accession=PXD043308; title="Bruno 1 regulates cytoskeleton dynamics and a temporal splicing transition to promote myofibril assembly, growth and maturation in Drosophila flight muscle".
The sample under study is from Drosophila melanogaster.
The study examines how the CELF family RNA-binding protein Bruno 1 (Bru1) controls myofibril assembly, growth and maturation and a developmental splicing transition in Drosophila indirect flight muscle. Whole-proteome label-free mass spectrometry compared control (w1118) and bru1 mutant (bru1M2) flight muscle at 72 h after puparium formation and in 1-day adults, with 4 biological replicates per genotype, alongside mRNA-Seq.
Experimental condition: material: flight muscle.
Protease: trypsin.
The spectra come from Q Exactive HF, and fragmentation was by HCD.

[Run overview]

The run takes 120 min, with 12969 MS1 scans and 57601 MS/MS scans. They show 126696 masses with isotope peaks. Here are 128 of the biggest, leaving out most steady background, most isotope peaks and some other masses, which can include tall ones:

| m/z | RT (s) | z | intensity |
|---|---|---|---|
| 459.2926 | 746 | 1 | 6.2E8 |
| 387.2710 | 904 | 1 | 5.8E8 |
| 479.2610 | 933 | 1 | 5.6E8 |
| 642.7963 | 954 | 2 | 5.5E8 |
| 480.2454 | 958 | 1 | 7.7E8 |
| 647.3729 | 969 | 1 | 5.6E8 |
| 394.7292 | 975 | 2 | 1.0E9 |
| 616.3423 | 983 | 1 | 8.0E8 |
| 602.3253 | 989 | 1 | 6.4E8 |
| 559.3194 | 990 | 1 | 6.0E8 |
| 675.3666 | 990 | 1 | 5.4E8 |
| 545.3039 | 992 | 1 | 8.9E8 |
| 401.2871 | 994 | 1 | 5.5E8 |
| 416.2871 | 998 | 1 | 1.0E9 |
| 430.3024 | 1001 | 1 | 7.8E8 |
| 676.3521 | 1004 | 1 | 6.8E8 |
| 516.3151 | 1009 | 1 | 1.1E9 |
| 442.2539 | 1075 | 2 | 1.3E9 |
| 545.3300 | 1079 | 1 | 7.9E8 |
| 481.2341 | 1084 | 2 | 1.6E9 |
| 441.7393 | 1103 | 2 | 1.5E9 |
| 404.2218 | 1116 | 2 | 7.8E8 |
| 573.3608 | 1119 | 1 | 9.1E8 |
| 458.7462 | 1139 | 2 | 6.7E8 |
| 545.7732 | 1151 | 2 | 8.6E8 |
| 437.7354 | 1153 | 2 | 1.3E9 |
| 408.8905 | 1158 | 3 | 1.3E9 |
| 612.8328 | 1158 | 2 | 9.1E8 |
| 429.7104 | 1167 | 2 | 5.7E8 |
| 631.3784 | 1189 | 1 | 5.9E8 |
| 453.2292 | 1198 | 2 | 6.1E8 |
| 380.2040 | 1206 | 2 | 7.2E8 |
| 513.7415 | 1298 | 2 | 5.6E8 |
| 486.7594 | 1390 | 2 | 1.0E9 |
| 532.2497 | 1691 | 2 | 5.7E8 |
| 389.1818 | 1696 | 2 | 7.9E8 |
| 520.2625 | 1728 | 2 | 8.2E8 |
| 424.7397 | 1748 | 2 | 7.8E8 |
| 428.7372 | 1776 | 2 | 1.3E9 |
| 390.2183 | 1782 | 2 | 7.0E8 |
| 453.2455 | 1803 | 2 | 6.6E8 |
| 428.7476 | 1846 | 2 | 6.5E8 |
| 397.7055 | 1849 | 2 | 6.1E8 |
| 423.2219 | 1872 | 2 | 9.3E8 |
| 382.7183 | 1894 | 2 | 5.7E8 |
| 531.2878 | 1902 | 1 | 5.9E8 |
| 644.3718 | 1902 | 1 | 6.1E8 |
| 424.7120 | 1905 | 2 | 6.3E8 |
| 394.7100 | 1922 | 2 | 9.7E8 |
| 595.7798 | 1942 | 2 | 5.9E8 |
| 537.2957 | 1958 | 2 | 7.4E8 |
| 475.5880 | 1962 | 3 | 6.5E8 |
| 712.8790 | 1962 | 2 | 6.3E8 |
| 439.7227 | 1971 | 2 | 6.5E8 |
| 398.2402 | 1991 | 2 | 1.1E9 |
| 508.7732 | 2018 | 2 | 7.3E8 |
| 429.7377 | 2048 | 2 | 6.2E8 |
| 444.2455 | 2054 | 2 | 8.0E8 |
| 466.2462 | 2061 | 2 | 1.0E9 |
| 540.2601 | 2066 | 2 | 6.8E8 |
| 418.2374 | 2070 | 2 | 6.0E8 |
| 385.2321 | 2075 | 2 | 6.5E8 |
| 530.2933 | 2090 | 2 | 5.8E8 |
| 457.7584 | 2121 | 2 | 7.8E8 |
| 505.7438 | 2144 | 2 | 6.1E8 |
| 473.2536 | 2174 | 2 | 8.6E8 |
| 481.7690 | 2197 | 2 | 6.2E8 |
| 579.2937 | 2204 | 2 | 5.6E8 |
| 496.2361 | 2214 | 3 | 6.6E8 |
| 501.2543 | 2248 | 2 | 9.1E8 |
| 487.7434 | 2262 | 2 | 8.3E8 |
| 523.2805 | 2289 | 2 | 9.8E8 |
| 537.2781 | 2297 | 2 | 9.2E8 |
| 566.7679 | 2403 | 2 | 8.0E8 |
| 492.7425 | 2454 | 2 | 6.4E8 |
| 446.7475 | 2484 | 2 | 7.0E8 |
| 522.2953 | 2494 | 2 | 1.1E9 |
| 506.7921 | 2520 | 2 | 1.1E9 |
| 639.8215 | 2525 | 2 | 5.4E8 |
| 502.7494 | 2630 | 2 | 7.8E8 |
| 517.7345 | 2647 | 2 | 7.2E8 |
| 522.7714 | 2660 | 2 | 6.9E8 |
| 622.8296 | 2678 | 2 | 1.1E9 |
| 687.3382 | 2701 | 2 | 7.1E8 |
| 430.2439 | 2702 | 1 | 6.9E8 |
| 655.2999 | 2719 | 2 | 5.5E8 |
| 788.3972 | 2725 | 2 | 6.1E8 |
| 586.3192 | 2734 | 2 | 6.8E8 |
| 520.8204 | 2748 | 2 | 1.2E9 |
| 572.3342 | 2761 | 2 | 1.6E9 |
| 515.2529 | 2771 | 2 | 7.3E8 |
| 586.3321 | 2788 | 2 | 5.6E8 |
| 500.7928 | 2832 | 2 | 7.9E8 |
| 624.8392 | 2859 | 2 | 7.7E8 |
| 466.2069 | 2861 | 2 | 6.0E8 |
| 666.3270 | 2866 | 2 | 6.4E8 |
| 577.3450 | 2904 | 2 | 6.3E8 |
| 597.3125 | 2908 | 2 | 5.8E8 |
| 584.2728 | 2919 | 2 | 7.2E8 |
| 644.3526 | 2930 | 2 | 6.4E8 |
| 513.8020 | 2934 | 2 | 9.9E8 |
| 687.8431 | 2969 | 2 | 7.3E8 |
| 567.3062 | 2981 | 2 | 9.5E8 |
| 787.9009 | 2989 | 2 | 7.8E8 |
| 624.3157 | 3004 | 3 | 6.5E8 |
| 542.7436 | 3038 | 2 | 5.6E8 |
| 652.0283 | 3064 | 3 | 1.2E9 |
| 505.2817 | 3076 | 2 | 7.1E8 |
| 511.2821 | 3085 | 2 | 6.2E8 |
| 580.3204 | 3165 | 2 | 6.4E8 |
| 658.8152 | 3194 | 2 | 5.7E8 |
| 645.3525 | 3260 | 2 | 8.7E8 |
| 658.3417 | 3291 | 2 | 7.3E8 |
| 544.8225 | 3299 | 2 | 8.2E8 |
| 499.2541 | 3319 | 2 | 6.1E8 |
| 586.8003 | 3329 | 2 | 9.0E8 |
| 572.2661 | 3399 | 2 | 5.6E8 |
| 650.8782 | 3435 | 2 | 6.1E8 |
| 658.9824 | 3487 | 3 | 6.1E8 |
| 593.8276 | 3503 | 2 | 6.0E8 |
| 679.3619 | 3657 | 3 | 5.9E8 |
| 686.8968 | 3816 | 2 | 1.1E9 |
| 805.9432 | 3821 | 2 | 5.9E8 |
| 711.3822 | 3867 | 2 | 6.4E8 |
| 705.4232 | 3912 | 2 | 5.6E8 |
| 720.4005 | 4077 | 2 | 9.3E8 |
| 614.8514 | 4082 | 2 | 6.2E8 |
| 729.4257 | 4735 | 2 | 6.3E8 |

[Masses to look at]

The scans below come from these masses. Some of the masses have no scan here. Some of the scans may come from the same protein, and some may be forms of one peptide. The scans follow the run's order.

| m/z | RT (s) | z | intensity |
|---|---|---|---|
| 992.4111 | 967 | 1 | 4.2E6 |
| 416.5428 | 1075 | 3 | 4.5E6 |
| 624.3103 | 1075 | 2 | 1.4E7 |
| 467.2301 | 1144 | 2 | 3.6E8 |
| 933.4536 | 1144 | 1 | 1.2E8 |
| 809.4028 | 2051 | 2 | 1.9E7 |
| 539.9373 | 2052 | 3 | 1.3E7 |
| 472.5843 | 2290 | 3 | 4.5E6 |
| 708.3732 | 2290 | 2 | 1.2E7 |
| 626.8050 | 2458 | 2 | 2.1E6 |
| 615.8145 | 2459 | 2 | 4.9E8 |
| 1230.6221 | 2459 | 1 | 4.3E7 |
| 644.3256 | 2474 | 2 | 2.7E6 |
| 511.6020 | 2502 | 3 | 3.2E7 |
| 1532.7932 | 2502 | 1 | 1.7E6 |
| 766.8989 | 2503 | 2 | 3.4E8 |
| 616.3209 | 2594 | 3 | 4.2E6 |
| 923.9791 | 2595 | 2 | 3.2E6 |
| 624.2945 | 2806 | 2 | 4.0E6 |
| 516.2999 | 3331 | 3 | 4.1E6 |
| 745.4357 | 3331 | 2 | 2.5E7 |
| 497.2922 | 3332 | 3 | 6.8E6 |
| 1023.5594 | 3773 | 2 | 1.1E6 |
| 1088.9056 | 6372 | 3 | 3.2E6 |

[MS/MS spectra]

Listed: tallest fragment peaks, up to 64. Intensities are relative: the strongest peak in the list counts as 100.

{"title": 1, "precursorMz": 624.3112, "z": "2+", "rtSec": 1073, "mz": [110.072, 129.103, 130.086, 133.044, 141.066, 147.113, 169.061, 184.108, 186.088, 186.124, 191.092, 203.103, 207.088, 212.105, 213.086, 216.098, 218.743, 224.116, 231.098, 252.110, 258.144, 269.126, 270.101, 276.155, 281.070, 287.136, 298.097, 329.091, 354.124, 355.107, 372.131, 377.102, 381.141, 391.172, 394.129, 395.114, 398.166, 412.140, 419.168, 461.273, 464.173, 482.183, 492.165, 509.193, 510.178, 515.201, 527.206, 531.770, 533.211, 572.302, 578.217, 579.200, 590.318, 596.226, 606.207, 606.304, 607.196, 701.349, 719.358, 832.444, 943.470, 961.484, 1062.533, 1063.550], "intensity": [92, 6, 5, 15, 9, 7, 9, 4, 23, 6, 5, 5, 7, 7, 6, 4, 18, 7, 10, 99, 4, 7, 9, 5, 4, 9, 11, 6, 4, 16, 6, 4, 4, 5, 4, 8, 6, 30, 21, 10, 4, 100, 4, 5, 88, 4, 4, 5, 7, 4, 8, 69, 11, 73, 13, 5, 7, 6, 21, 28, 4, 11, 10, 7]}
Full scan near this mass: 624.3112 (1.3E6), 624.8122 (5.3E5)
Peak assignments:
147.113: y1 +K
276.155: y2 +E
461.273: y3 +K[Carbamidomethyl]
590.318: y4 +E
719.358: y5 +E
832.444: y6 +L
961.484: y7 +E
1062.533: y8 +T
531.770: y8^2
186.088: b2 +AN
287.136: b3 +T
129.103: y1-18
130.086: y1-17
258.144: y2-18
572.302: y4-18
701.349: y5-18
943.470: y7-18
169.061: b2-17
269.126: b3-18
398.166: b4-18
Best hit: ANTELEEK[Carbamidomethyl]EK 0.75; else anything else 0.25
From: Tropomyosin-2 (Tm2, P09491), if the peptide is right

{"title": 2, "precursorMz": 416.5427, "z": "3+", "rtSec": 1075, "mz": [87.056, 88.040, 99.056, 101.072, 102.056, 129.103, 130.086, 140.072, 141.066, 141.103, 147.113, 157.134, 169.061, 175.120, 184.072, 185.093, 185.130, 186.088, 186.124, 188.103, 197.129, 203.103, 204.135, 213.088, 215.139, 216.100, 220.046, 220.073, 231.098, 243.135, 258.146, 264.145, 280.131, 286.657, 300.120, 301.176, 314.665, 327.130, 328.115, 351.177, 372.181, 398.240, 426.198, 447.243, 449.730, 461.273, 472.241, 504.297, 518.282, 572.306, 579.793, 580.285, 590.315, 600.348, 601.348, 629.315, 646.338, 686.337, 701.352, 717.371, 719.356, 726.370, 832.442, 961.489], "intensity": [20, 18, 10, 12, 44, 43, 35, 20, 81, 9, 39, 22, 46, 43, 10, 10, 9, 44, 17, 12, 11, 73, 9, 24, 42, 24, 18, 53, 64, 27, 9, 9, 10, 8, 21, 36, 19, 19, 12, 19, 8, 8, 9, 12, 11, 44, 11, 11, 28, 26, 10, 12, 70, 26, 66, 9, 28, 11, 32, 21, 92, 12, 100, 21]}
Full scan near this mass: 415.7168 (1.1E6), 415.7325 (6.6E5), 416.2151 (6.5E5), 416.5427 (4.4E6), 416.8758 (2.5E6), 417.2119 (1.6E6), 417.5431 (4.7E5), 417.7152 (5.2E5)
Peak assignments:
147.113: y1 +K
461.273: y3 +K[Carbamidomethyl]E
590.315: y4 +E
719.356: y5 +E
832.442: y6 +L
961.489: y7 +E
186.088: b2 +AN
129.103: y1-18
130.086: y1-17
258.146: y2-18
572.306: y4-18
286.657: y4-18^2
701.352: y5-18
351.177: y5-18^2
472.241: y7-18^2
169.061: b2-17
87.056: immonium N
102.056: immonium E
Best hit: ANTELEEK[Carbamidomethyl]EK 0.70; else anything else 0.30
From: Tropomyosin-2 (Tm2, P09491), if the peptide is right

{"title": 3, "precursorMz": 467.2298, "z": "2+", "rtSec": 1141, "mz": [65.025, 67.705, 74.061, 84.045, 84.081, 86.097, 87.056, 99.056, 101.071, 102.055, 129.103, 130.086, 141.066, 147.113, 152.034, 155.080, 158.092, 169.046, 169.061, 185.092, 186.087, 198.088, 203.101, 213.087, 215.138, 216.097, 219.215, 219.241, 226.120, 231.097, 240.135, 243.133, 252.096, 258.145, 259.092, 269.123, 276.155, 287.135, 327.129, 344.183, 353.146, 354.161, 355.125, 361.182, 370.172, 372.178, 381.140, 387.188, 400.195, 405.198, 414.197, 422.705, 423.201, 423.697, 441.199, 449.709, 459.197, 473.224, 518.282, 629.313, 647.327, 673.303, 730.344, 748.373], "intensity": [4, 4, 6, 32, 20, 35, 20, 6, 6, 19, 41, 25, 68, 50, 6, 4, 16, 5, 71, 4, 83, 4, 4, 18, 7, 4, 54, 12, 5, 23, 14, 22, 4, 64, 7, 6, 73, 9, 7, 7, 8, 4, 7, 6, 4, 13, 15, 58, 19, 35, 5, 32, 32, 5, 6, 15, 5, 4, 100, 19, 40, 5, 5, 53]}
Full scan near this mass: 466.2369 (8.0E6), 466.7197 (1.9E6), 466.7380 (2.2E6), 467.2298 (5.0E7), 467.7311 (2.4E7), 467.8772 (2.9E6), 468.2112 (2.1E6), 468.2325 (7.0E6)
Peak assignments:
147.113: y1 +K
276.155: y2 +E
405.198: y3 +E
518.282: y4 +L
647.327: y5 +E
748.373: y6 +T
186.087: b2 +AN
287.135: b3 +T
129.103: y1-18
130.086: y1-17
258.145: y2-18
387.188: y3-18
629.313: y5-18
422.705: y7-18^2
423.201: y7-17^2
169.061: b2-17
269.123: b3-18
158.092: a2
198.088: internal NT-18
203.101: internal TE-28
213.087: internal TE-18
215.138: internal EL-28
216.097: internal NT
231.097: internal TE
243.133: internal EL
259.092: internal EE
344.183: internal TEL
372.178: internal ELE
473.224: internal TELE
74.061: immonium T
84.045: immonium E-18
84.081: immonium K-17
86.097: immonium L/I
87.056: immonium N
102.055: immonium E
Best hit: ANTELEEK 0.99
From: Tropomyosin-2 (Tm2, P09491)

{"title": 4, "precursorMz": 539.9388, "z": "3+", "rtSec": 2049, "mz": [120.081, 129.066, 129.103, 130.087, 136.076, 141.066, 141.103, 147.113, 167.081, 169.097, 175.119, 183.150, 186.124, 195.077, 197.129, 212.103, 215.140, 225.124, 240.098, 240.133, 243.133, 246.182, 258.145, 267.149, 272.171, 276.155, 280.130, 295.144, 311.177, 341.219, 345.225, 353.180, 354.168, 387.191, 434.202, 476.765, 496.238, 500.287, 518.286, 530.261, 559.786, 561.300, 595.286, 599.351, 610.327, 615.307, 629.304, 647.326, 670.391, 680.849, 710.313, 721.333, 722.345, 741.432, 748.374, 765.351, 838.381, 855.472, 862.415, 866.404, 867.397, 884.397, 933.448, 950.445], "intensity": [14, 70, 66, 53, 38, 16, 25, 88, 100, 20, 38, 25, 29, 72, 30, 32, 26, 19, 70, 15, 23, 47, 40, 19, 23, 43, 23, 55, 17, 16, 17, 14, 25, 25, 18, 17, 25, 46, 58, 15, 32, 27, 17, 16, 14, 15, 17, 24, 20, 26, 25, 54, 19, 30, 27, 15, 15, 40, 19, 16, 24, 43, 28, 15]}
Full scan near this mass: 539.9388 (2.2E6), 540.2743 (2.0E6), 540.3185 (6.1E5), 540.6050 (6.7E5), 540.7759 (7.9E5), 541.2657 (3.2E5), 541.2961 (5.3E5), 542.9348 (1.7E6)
Compared with scan 3, the neutral mass is about 684.35 Da heavier. The peaks in common include scan 3's y1, y2, y4, y5 and y6.
Peak assignments:
147.113: y1 +K
276.155: y2 +E
518.286: y4 +LE
647.326: y5 +E
748.374: y6 +T
862.415: y7 +N
933.448: y8 +A
559.786: y9^2 +K[Carbamidomethyl]
680.849: y11^2 +LE
129.103: y1-18
130.087: y1-17
258.145: y2-18
387.191: y3-18
629.304: y5-18
615.307: y10-18^2
240.098: b2-18
353.180: b3-18
354.168: b3-17
Best hit: EQLEK[Carbamidomethyl]ANTELEEK 0.70; else anything else 0.30
From: Tropomyosin-2 (Tm2, P09491), if the peptide is right

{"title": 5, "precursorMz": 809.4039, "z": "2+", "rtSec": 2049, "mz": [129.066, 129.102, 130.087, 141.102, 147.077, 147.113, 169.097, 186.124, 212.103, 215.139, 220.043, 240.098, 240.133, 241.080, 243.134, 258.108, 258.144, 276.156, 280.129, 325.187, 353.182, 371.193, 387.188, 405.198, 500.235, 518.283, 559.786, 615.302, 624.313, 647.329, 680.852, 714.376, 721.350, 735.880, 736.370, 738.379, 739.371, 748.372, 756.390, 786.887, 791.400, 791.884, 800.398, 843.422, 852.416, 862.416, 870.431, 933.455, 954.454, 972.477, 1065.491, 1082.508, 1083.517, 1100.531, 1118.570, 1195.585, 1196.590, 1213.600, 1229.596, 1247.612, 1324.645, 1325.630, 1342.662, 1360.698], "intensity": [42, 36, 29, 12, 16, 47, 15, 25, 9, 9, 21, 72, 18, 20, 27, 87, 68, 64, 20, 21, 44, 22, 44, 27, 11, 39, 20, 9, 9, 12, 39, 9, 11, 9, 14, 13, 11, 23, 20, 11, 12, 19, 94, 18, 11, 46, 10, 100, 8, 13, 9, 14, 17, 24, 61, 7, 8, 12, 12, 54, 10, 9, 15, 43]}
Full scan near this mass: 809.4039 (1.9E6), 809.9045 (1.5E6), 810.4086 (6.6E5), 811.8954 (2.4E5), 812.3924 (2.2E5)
Compared with scan 3, this peptide measures about 684.35 Da heavier. The peaks in common include that scan's y1, y2, y3, y4, y5 and y6. Moved by the same mass: scan 3's b2 to 870.431 (b7 here).
Peak assignments:
147.113: y1 +K
276.156: y2 +E
405.198: y3 +E
518.283: y4 +L
647.329: y5 +E
748.372: y6 +T
862.416: y7 +N
933.455: y8 +A
1118.570: y9 +K[Carbamidomethyl]
559.786: y9^2
1247.612: y10 +E
624.313: y10^2
1360.698: y11 +L
680.852: y11^2
258.108: b2 +EQ
371.193: b3 +L
500.235: b4 +E
756.390: b6 +K[Carbamidomethyl]A
870.431: b7 +N
1100.531: b9 +TE
1213.600: b10 +L
1342.662: b11 +E
129.102: y1-18
130.087: y1-17
258.144: y2-18
387.188: y3-18
1229.596: y10-18
615.302: y10-18^2
735.880: y12-18^2
736.370: y12-17^2
240.098: b2-18
241.080: b2-17
353.182: b3-18
738.379: b6-18
852.416: b7-18
954.454: b8-17
1082.508: b9-18
1196.590: b10-17
1324.645: b11-18
1325.630: b11-17
800.398: prec-18^2
215.139: internal LE-28
243.134: internal LE
1083.517: b9-18 M+1
Best hit: EQLEK[Carbamidomethyl]ANTELEEK 0.90
From: Tropomyosin-2 (Tm2, P09491)

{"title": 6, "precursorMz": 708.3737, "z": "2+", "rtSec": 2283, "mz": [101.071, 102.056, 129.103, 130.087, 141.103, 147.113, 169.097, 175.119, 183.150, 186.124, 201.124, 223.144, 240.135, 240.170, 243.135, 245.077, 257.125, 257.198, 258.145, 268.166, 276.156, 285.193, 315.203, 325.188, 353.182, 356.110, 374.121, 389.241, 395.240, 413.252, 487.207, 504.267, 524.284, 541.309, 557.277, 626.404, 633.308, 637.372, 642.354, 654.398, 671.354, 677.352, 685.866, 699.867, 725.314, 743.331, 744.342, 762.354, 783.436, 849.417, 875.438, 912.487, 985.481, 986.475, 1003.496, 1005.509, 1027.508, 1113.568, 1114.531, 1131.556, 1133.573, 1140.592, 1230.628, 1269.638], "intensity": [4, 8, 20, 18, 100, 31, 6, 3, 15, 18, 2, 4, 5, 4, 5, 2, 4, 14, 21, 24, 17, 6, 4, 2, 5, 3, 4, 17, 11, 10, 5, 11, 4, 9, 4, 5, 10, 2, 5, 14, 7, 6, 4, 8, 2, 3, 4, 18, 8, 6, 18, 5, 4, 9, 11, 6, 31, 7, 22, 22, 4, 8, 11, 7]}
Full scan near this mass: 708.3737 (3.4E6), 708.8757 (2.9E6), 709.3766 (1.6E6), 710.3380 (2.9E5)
Peak assignments:
147.113: y1 +K
276.156: y2 +E
389.241: y3 +L
504.267: y4 +D
633.308: y5 +E
762.354: y6 +E
875.438: y7 +I
1003.496: y8 +Q
1131.556: y9 +Q
1230.628: y10 +V
285.193: b2 +K[Carbamidomethyl]V
413.252: b3 +Q
541.309: b4 +Q
654.398: b5 +I
783.436: b6 +E
912.487: b7 +E
1027.508: b8 +D
1140.592: b9 +L
1269.638: b10 +E
129.103: y1-18
130.087: y1-17
258.145: y2-18
744.342: y6-18
985.481: y8-18
986.475: y8-17
1114.531: y9-17
557.277: y9-18^2
268.166: b2-17
395.240: b3-18
524.284: b4-17
637.372: b5-17
257.198: a2
626.404: a5
699.867: prec-17^2
243.135: internal IE
245.077: internal ED
257.125: internal QQ
356.110: internal EED-18
374.121: internal EED
487.207: internal IEED
101.071: immonium Q
102.056: immonium E
Best hit: K[Carbamidomethyl]VQQIEEDLEK 0.60; else [Carbamidomethyl]-KVQQIEEDLEK 0.30
These differ only in where the modification sits.
From: Tropomyosin-2 (Tm2, P09491)

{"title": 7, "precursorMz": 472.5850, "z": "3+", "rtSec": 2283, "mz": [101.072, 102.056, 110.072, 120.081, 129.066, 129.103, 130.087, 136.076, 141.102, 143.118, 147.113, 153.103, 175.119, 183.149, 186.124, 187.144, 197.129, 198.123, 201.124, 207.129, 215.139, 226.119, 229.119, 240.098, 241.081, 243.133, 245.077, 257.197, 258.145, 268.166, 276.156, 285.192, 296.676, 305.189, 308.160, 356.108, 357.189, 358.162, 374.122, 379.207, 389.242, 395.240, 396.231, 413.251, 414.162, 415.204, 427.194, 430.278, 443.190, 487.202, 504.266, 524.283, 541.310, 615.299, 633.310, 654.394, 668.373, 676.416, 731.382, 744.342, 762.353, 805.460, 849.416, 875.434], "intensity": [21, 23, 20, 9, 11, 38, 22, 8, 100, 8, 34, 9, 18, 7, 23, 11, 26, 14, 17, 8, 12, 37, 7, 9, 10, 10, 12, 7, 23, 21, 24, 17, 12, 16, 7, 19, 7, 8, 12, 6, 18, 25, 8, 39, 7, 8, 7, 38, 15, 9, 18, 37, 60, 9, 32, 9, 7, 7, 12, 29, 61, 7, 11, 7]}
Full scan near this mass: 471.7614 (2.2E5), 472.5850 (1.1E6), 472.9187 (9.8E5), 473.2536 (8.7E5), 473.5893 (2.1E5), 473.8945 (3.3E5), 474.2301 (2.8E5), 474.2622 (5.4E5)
Peak assignments:
147.113: y1 +K
276.156: y2 +E
389.242: y3 +L
504.266: y4 +D
633.310: y5 +E
762.353: y6 +E
875.434: y7 +I
186.124: b1 +[Carbamidomethyl]-K
285.192: b2 +V
413.251: b3 +Q
207.129: b3^2
541.310: b4 +Q
654.394: b5 +I
129.103: y1-18
130.087: y1-17
258.145: y2-18
615.299: y5-18
744.342: y6-18
268.166: b2-17
395.240: b3-18
198.123: b3-18^2
524.283: b4-17
257.197: a2
201.124: internal DL-28
215.139: internal IE-28
229.119: internal DL
243.133: internal IE
245.077: internal ED
356.108: internal EED-18
358.162: internal EDL
374.122: internal EED
487.202: internal IEED
101.072: immonium Q
102.056: immonium E
Best hit: [Carbamidomethyl]-KVQQIEEDLEK 0.65; else K[Carbamidomethyl]VQQIEEDLEK 0.20
These differ only in where the modification sits.
From: Tropomyosin-2 (Tm2, P09491)

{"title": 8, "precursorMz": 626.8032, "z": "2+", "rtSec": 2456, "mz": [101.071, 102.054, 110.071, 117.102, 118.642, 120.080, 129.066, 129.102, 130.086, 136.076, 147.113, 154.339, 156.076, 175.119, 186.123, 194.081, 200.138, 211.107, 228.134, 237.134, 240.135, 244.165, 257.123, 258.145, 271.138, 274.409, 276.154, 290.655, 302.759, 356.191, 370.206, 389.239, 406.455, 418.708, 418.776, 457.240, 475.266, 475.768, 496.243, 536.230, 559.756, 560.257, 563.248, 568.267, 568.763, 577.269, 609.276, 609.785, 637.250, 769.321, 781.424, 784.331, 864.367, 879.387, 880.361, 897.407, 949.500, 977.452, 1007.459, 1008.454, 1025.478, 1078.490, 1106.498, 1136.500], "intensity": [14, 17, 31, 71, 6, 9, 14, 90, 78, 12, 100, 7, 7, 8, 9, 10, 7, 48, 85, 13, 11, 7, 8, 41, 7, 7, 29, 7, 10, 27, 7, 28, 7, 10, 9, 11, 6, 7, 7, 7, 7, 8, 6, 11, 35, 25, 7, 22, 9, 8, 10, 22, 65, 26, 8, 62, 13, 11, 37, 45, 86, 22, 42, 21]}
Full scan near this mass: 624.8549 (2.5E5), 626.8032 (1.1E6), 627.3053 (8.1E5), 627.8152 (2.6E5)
Peak assignments:
147.113: y1 +K
276.154: y2 +E
389.239: y3 +L
784.331: y6 +E[Cation:Na]ED
897.407: y7 +I
1025.478: y8 +Q
577.269: y9^2 +Q
228.134: b2 +VQ
356.191: b3 +Q
864.367: b7
977.452: b8 +L
1106.498: b9 +E
129.102: y1-18
130.086: y1-17
258.145: y2-18
1007.459: y8-18
1008.454: y8-17
1136.500: y9-17
568.267: y9-18^2
211.107: b2-17
200.138: a2
257.123: internal QQ
370.206: internal QQI
101.071: immonium Q
102.054: immonium E
Best hit: VQQIEEDLEK with a sodium ion in place of a proton (+21.982 Da) (unlocalised) 0.90
From: Tropomyosin-2 (Tm2, P09491)

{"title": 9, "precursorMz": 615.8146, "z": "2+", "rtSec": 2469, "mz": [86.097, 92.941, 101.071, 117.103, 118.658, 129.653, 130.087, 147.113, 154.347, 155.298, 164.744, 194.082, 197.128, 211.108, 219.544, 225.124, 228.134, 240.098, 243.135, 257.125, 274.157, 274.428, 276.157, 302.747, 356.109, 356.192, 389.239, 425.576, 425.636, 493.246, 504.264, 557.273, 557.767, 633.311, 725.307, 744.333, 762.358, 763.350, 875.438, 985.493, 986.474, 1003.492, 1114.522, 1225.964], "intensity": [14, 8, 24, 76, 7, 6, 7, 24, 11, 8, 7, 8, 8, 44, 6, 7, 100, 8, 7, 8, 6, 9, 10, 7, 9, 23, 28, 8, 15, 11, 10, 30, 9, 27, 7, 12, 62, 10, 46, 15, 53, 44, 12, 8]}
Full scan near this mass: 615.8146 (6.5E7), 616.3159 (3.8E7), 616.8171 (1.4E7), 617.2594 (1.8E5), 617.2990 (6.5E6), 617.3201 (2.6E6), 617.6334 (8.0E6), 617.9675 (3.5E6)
Compared with scan 8, this peptide measures about 21.98 Da lighter. Shared peaks include scan 8's b2, b3, y1, y2 and y3. Moved by the same mass: scan 8's y6 to 762.358, y7 to 875.438, y8 to 1003.492.
Peak assignments:
147.113: y1 +K
276.157: y2 +E
389.239: y3 +L
504.264: y4 +D
633.311: y5 +E
762.358: y6 +E
875.438: y7 +I
1003.492: y8 +Q
228.134: b2 +VQ
356.192: b3 +Q
130.087: y1-17
744.333: y6-18
985.493: y8-18
986.474: y8-17
493.246: y8-18^2
1114.522: y9-17
557.273: y9-18^2
557.767: y9-17^2
211.108: b2-17
225.124: internal IE-18
243.135: internal IE
257.125: internal QQ
86.097: immonium L/I
101.071: immonium Q
Best hit: VQQIEEDLEK 0.99
From: Tropomyosin-2 (Tm2, P09491)

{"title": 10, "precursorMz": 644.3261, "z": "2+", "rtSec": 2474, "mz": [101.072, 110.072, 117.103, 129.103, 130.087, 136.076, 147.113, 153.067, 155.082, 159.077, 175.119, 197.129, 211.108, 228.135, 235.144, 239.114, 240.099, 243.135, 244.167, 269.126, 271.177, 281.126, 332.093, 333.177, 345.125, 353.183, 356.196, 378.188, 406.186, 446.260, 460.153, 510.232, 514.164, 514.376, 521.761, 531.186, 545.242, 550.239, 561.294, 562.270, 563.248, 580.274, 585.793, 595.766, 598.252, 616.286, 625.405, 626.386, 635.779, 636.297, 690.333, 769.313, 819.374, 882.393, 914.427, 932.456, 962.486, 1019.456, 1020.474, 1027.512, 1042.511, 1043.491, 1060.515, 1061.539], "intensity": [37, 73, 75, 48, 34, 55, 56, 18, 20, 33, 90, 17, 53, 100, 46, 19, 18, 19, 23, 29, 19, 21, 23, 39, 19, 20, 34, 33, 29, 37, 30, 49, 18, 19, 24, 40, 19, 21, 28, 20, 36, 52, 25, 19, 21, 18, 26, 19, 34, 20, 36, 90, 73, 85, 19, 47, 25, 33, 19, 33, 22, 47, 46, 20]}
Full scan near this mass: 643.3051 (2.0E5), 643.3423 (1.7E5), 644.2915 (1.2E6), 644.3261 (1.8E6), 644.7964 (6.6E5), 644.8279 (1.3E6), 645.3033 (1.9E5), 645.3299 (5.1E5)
Relative to scan 9, this peptide measures about 57.02 Da heavier. Recurring here: that scan's b2, b3 and y1. Shifted by that mass: that scan's y2 to 333.177, y3 to 446.260, y4 to 561.294, y5 to 690.333, y6 to 819.374.
Peak assignments:
147.113: y1 +K
333.177: y2 +E[Carbamidomethyl]
446.260: y3 +L
561.294: y4 +D
690.333: y5 +E
819.374: y6 +E
932.456: y7 +I
1060.515: y8 +Q
228.135: b2 +VQ
356.196: b3 +Q
129.103: y1-18
130.087: y1-17
1042.511: y8-18
1043.491: y8-17
521.761: y8-18^2
585.793: y9-18^2
211.108: b2-17
101.072: immonium Q
Best hit: VQQIEEDLE[Carbamidomethyl]K 0.90
From: Tropomyosin-2 (Tm2, P09491)

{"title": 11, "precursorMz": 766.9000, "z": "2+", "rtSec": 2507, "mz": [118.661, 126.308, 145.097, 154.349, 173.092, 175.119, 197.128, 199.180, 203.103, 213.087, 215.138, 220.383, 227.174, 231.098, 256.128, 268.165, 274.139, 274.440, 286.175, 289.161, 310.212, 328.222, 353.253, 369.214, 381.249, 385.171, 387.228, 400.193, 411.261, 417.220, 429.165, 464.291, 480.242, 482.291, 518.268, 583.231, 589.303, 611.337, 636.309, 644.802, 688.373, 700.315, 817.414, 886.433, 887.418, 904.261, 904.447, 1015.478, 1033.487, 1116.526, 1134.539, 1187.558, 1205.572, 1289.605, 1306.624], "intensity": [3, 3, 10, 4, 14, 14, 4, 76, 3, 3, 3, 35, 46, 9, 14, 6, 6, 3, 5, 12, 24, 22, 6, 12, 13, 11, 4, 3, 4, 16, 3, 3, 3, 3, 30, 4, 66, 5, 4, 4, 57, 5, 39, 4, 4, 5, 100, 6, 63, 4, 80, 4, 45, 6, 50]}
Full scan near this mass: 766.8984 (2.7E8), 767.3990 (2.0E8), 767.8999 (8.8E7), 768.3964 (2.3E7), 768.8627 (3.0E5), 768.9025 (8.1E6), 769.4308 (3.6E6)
Peak assignments:
175.119: y1 +R
289.161: y2 +N
417.220: y3 +Q
518.268: y4 +T
589.303: y5 +A
688.373: y6 +V
817.414: y7 +E
904.447: y8 +S
1033.487: y9 +E
1134.539: y10 +T
1205.572: y11 +A
1306.624: y12 +T
227.174: b2 +LL
328.222: b3 +T
400.193: y3-17
886.433: y8-18
887.418: y8-17
1015.478: y9-18
1116.526: y10-18
1187.558: y11-18
1289.605: y12-17
644.802: y12-18^2
310.212: b3-18
381.249: b4-18
482.291: b5-18
611.337: b6-18
199.180: a2
145.097: internal TA-28
173.092: internal TA
197.128: internal LT-18
203.103: internal TE-28
213.087: internal TE-18
215.138: internal LT
231.098: internal TE
256.128: internal TAT-18
268.165: internal LTA-18
274.139: internal TAT
286.175: internal LTA
Best hit: LLTATESEVATQNR 0.99
From: Tropomyosin-2 (Tm2, P09491)

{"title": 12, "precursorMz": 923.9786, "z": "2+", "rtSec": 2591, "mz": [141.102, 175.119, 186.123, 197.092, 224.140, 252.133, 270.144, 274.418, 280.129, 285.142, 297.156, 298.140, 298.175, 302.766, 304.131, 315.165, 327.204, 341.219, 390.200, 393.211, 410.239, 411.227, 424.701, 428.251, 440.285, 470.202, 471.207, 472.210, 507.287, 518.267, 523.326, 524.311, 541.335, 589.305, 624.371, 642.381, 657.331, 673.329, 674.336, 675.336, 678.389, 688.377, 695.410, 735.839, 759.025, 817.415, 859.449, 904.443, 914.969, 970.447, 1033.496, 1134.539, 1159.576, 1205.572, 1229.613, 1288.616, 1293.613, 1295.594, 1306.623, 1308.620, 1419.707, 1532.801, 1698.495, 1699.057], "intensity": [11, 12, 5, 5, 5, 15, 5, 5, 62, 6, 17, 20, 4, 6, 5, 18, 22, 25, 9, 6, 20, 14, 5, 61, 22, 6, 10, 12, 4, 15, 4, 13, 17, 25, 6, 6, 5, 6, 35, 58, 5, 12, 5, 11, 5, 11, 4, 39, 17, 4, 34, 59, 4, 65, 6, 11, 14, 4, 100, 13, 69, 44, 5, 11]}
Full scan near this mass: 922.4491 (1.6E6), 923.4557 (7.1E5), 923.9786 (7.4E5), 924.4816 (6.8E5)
Against scan 11, this peptide measures about 314.16 Da heavier. Recurring here: scan 11's y5, y6, y7, y8, y9, y10, y11 and y12. Moved by the same mass: that scan's b2 to 541.335 (b4 here), b3 to 642.381 (b5 here).
Peak assignments:
175.119: y1 +R
518.267: y4 +TQN
589.305: y5 +A
688.377: y6 +V
817.415: y7 +E
904.443: y8 +S
1033.496: y9 +E
1134.539: y10 +T
1205.572: y11 +A
1306.623: y12 +T
1419.707: y13 +L
1532.801: y14 +L
859.449: y15^2 +K[Carbamidomethyl]
315.165: b2 +EK[Carbamidomethyl]
428.251: b3 +L
541.335: b4 +L
642.381: b5 +T
1159.576: b10
1288.616: y12-18
297.156: b2-18
298.140: b2-17
410.239: b3-18
411.227: b3-17
523.326: b4-18
524.311: b4-17
624.371: b5-18
695.410: b6-18
914.969: prec-18^2
Best hit: EK[Carbamidomethyl]LLTATESEVATQNR 0.50; else [Carbamidomethyl]-EKLLTATESEVATQNR 0.20; else anything else 0.30
These differ only in where the modification sits.
From: Tropomyosin-2 (Tm2, P09491), if the peptide is right

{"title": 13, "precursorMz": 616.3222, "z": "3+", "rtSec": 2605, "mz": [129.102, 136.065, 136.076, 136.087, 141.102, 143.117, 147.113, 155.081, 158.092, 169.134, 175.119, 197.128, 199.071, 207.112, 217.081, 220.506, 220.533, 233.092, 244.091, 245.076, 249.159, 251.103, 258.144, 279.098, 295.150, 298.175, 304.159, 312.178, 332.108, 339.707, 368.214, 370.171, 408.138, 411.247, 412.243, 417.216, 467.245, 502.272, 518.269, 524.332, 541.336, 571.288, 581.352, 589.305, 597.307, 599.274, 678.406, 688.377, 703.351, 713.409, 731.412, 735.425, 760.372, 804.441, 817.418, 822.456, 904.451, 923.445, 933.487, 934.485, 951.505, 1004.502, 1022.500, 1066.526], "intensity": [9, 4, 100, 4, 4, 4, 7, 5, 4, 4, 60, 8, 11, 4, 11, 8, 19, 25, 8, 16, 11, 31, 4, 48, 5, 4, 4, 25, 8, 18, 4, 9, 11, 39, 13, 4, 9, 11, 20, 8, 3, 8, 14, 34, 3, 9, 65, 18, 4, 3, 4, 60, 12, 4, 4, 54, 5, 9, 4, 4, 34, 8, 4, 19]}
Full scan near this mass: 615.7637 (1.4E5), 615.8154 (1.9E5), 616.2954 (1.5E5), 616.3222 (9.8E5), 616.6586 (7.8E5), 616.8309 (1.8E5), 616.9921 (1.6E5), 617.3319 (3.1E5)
Peak assignments:
175.119: y1 +R
518.269: y4 +TQN
589.305: y5 +A
688.377: y6 +V
817.418: y7 +E
904.451: y8 +S
541.336: b4
158.092: y1-17
Best hit: EK[Carbamidomethyl]LLTATESEVATQNR 0.45; else [Carbamidomethyl]-EKLLTATESEVATQNR 0.15; else E[Carbamidomethyl]KLLTATESEVATQNR 0.05; else anything else 0.35
These differ only in where the modification sits.
From: Tropomyosin-2 (Tm2, P09491), if the peptide is right

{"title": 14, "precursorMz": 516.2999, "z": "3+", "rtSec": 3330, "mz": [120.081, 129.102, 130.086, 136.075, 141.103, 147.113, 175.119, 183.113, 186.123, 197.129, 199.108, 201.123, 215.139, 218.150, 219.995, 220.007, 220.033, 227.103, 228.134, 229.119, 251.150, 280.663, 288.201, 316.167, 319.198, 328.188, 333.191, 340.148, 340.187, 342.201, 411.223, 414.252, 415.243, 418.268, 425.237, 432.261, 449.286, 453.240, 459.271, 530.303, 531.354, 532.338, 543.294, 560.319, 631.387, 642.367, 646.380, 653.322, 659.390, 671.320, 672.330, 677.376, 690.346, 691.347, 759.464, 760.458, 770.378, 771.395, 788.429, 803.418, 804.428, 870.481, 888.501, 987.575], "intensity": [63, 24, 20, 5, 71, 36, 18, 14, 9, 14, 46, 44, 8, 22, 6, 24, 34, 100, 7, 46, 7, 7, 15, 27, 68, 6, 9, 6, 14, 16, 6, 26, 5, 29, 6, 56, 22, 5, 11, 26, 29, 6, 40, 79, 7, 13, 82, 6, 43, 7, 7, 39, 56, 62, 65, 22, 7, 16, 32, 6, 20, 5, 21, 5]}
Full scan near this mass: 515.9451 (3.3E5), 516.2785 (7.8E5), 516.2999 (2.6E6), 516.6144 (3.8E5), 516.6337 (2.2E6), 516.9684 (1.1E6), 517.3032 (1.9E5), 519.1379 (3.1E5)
Peak assignments:
147.113: y1 +K
218.150: y2 +A
319.198: y3 +T
418.268: y4 +V
531.354: y5 +L
646.380: y6 +D
759.464: y7 +I
888.501: y8 +E
987.575: y9 +V
186.123: b1 +[Carbamidomethyl]-K
333.191: b2 +F
432.261: b3 +V
560.319: b4 +Q
280.663: b4^2
659.390: b5 +V
788.429: b6 +E
129.102: y1-18
130.086: y1-17
201.123: y2-17
870.481: y8-18
316.167: b2-17
414.252: b3-18
543.294: b4-17
642.367: b5-17
771.395: b6-17
228.134: internal VQ
229.119: internal VE
328.188: internal DLV
342.201: internal VEI
120.081: immonium F
Best hit: [Carbamidomethyl]-KFVQVEIDLVTAK 0.60; else K[Carbamidomethyl]FVQVEIDLVTAK 0.25
These differ only in where the modification sits.
From: Tropomyosin-2 (Tm2, P09491)

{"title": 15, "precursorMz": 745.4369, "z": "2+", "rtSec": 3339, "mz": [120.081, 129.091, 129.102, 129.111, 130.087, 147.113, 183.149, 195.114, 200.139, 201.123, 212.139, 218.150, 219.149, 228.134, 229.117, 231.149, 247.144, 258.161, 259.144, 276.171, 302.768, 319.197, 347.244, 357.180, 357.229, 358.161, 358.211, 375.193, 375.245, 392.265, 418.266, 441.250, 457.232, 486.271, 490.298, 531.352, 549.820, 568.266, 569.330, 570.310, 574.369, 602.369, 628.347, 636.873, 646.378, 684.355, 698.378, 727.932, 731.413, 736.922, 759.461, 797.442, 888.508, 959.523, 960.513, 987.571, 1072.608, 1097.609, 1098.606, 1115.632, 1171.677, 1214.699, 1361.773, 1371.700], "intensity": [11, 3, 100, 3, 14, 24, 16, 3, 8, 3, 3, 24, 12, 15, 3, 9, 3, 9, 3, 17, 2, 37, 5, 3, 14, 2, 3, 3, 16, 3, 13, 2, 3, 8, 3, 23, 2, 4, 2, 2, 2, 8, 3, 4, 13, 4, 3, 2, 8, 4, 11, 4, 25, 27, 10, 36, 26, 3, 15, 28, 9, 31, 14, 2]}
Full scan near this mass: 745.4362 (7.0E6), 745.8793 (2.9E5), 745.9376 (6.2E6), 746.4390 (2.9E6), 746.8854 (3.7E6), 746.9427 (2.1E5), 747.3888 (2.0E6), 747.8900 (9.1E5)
Peak assignments:
147.113: y1 +K
218.150: y2 +A
319.197: y3 +T
418.266: y4 +V
531.352: y5 +L
646.378: y6 +D
759.461: y7 +I
888.508: y8 +E
987.571: y9 +V
1115.632: y10 +Q
1214.699: y11 +V
1361.773: y12 +F
276.171: b2 +KF
375.245: b3 +V
602.369: b5 +QV
731.413: b6 +E
959.523: b8 +ID
1072.608: b9 +L
1171.677: b10 +V
636.873: b11^2 +T
129.102: y1-18
130.087: y1-17
200.139: y2-18
201.123: y2-17
1097.609: y10-18
1098.606: y10-17
258.161: b2-18
259.144: b2-17
357.229: b3-18
358.211: b3-17
486.271: b4-17
628.347: b11-17^2
347.244: a3
574.369: a5
736.922: prec-17^2
219.149: internal FV-28
228.134: internal VQ
229.117: internal VE
247.144: internal FV
357.180: internal QVE
358.161: internal EID
457.232: internal VEID
120.081: immonium F
Best hit: KFVQVEIDLVTAK 0.99
From: Tropomyosin-2 (Tm2, P09491)

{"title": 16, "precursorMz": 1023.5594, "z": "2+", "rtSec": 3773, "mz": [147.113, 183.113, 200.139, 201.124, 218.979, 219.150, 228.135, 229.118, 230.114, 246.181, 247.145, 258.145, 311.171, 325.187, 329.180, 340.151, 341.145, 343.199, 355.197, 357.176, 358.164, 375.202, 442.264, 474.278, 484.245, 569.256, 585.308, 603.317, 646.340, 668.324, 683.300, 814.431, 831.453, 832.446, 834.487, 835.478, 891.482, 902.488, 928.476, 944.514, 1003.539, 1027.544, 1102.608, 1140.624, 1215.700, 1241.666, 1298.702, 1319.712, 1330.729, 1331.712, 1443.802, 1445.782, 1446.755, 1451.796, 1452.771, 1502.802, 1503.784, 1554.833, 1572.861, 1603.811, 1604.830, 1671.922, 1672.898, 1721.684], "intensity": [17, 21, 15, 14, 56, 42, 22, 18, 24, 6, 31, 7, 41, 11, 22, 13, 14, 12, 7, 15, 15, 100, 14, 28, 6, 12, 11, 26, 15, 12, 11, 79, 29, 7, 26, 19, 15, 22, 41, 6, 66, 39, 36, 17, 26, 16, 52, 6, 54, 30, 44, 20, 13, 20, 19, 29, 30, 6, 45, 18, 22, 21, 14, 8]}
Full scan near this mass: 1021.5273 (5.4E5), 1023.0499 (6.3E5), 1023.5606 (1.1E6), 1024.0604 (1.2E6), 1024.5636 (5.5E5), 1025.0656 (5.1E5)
Peak assignments:
147.113: y1 +K
646.340: y5
831.453: y6 +K[Carbamidomethyl]
902.488: y7 +A
1003.539: y8 +T
1102.608: y9 +V
1215.700: y10 +L
1330.729: y11 +D
1443.802: y12 +I
1572.861: y13 +E
1671.922: y14 +V
247.145: b2 +FV
375.202: b3 +Q
474.278: b4 +V
603.317: b5 +E
944.514: b8 +IDL
258.145: y2-18
814.431: y6-17
1554.833: y13-18
891.482: y15-18^2
585.308: b5-18
219.150: a2
183.113: internal VT-18
200.139: internal VQ-28
201.124: internal VT
228.135: internal VQ
229.118: internal VE
340.151: internal EID-18
357.176: internal QVE
358.164: internal EID
Best hit: FVQVEIDLVTAK[Carbamidomethyl]EQLEK 0.90
From: Tropomyosin-2 (Tm2, P09491)

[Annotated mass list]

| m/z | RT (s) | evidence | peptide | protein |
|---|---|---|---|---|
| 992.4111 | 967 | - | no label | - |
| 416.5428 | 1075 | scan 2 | ANTELEEK[Carbamidomethyl]EK (uncertain) | Tm2, if the peptide is right |
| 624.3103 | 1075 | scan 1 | ANTELEEK[Carbamidomethyl]EK (uncertain) | Tm2, if the peptide is right |
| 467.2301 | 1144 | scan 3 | ANTELEEK | Tm2 |
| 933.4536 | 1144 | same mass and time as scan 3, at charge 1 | ANTELEEK | Tm2 |
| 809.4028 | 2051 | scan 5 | EQLEK[Carbamidomethyl]ANTELEEK | Tm2 |
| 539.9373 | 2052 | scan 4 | EQLEK[Carbamidomethyl]ANTELEEK (uncertain) | Tm2, if the peptide is right |
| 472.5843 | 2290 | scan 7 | [Carbamidomethyl]-KVQQIEEDLEK (site uncertain) | Tm2 |
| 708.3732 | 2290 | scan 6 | K[Carbamidomethyl]VQQIEEDLEK (site uncertain) | Tm2 |
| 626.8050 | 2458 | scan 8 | VQQIEEDLEK, carrying a sodium ion in place of a proton (+21.982 Da) at an undetermined site | Tm2 |
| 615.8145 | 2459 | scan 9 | VQQIEEDLEK | Tm2 |
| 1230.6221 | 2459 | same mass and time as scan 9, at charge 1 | VQQIEEDLEK | Tm2 |
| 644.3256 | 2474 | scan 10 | VQQIEEDLE[Carbamidomethyl]K | Tm2 |
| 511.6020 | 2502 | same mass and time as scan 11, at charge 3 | LLTATESEVATQNR | Tm2 |
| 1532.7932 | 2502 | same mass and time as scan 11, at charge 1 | LLTATESEVATQNR | Tm2 |
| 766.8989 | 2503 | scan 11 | LLTATESEVATQNR | Tm2 |
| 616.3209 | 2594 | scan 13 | EK[Carbamidomethyl]LLTATESEVATQNR (only a guess) | Tm2, if the peptide is right |
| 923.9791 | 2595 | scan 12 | EK[Carbamidomethyl]LLTATESEVATQNR (uncertain) | Tm2, if the peptide is right |
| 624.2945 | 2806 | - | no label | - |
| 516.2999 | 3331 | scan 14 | [Carbamidomethyl]-KFVQVEIDLVTAK (site uncertain) | Tm2 |
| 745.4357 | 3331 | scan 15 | KFVQVEIDLVTAK | Tm2 |
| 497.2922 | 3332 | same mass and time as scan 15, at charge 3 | KFVQVEIDLVTAK | Tm2 |
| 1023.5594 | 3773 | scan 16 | FVQVEIDLVTAK[Carbamidomethyl]EQLEK | Tm2 |
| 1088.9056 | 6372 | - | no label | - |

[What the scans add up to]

- Scans 3, 5, 6, 7, 8, 9, 10, 11, 14, 15 and 16: 7 peptides of Tropomyosin-2 (Tm2, P09491). These scans cover residues 49-74 and 77-101 of its 284 residues. Scans 1, 2, 4, 12 and 13 may belong here too.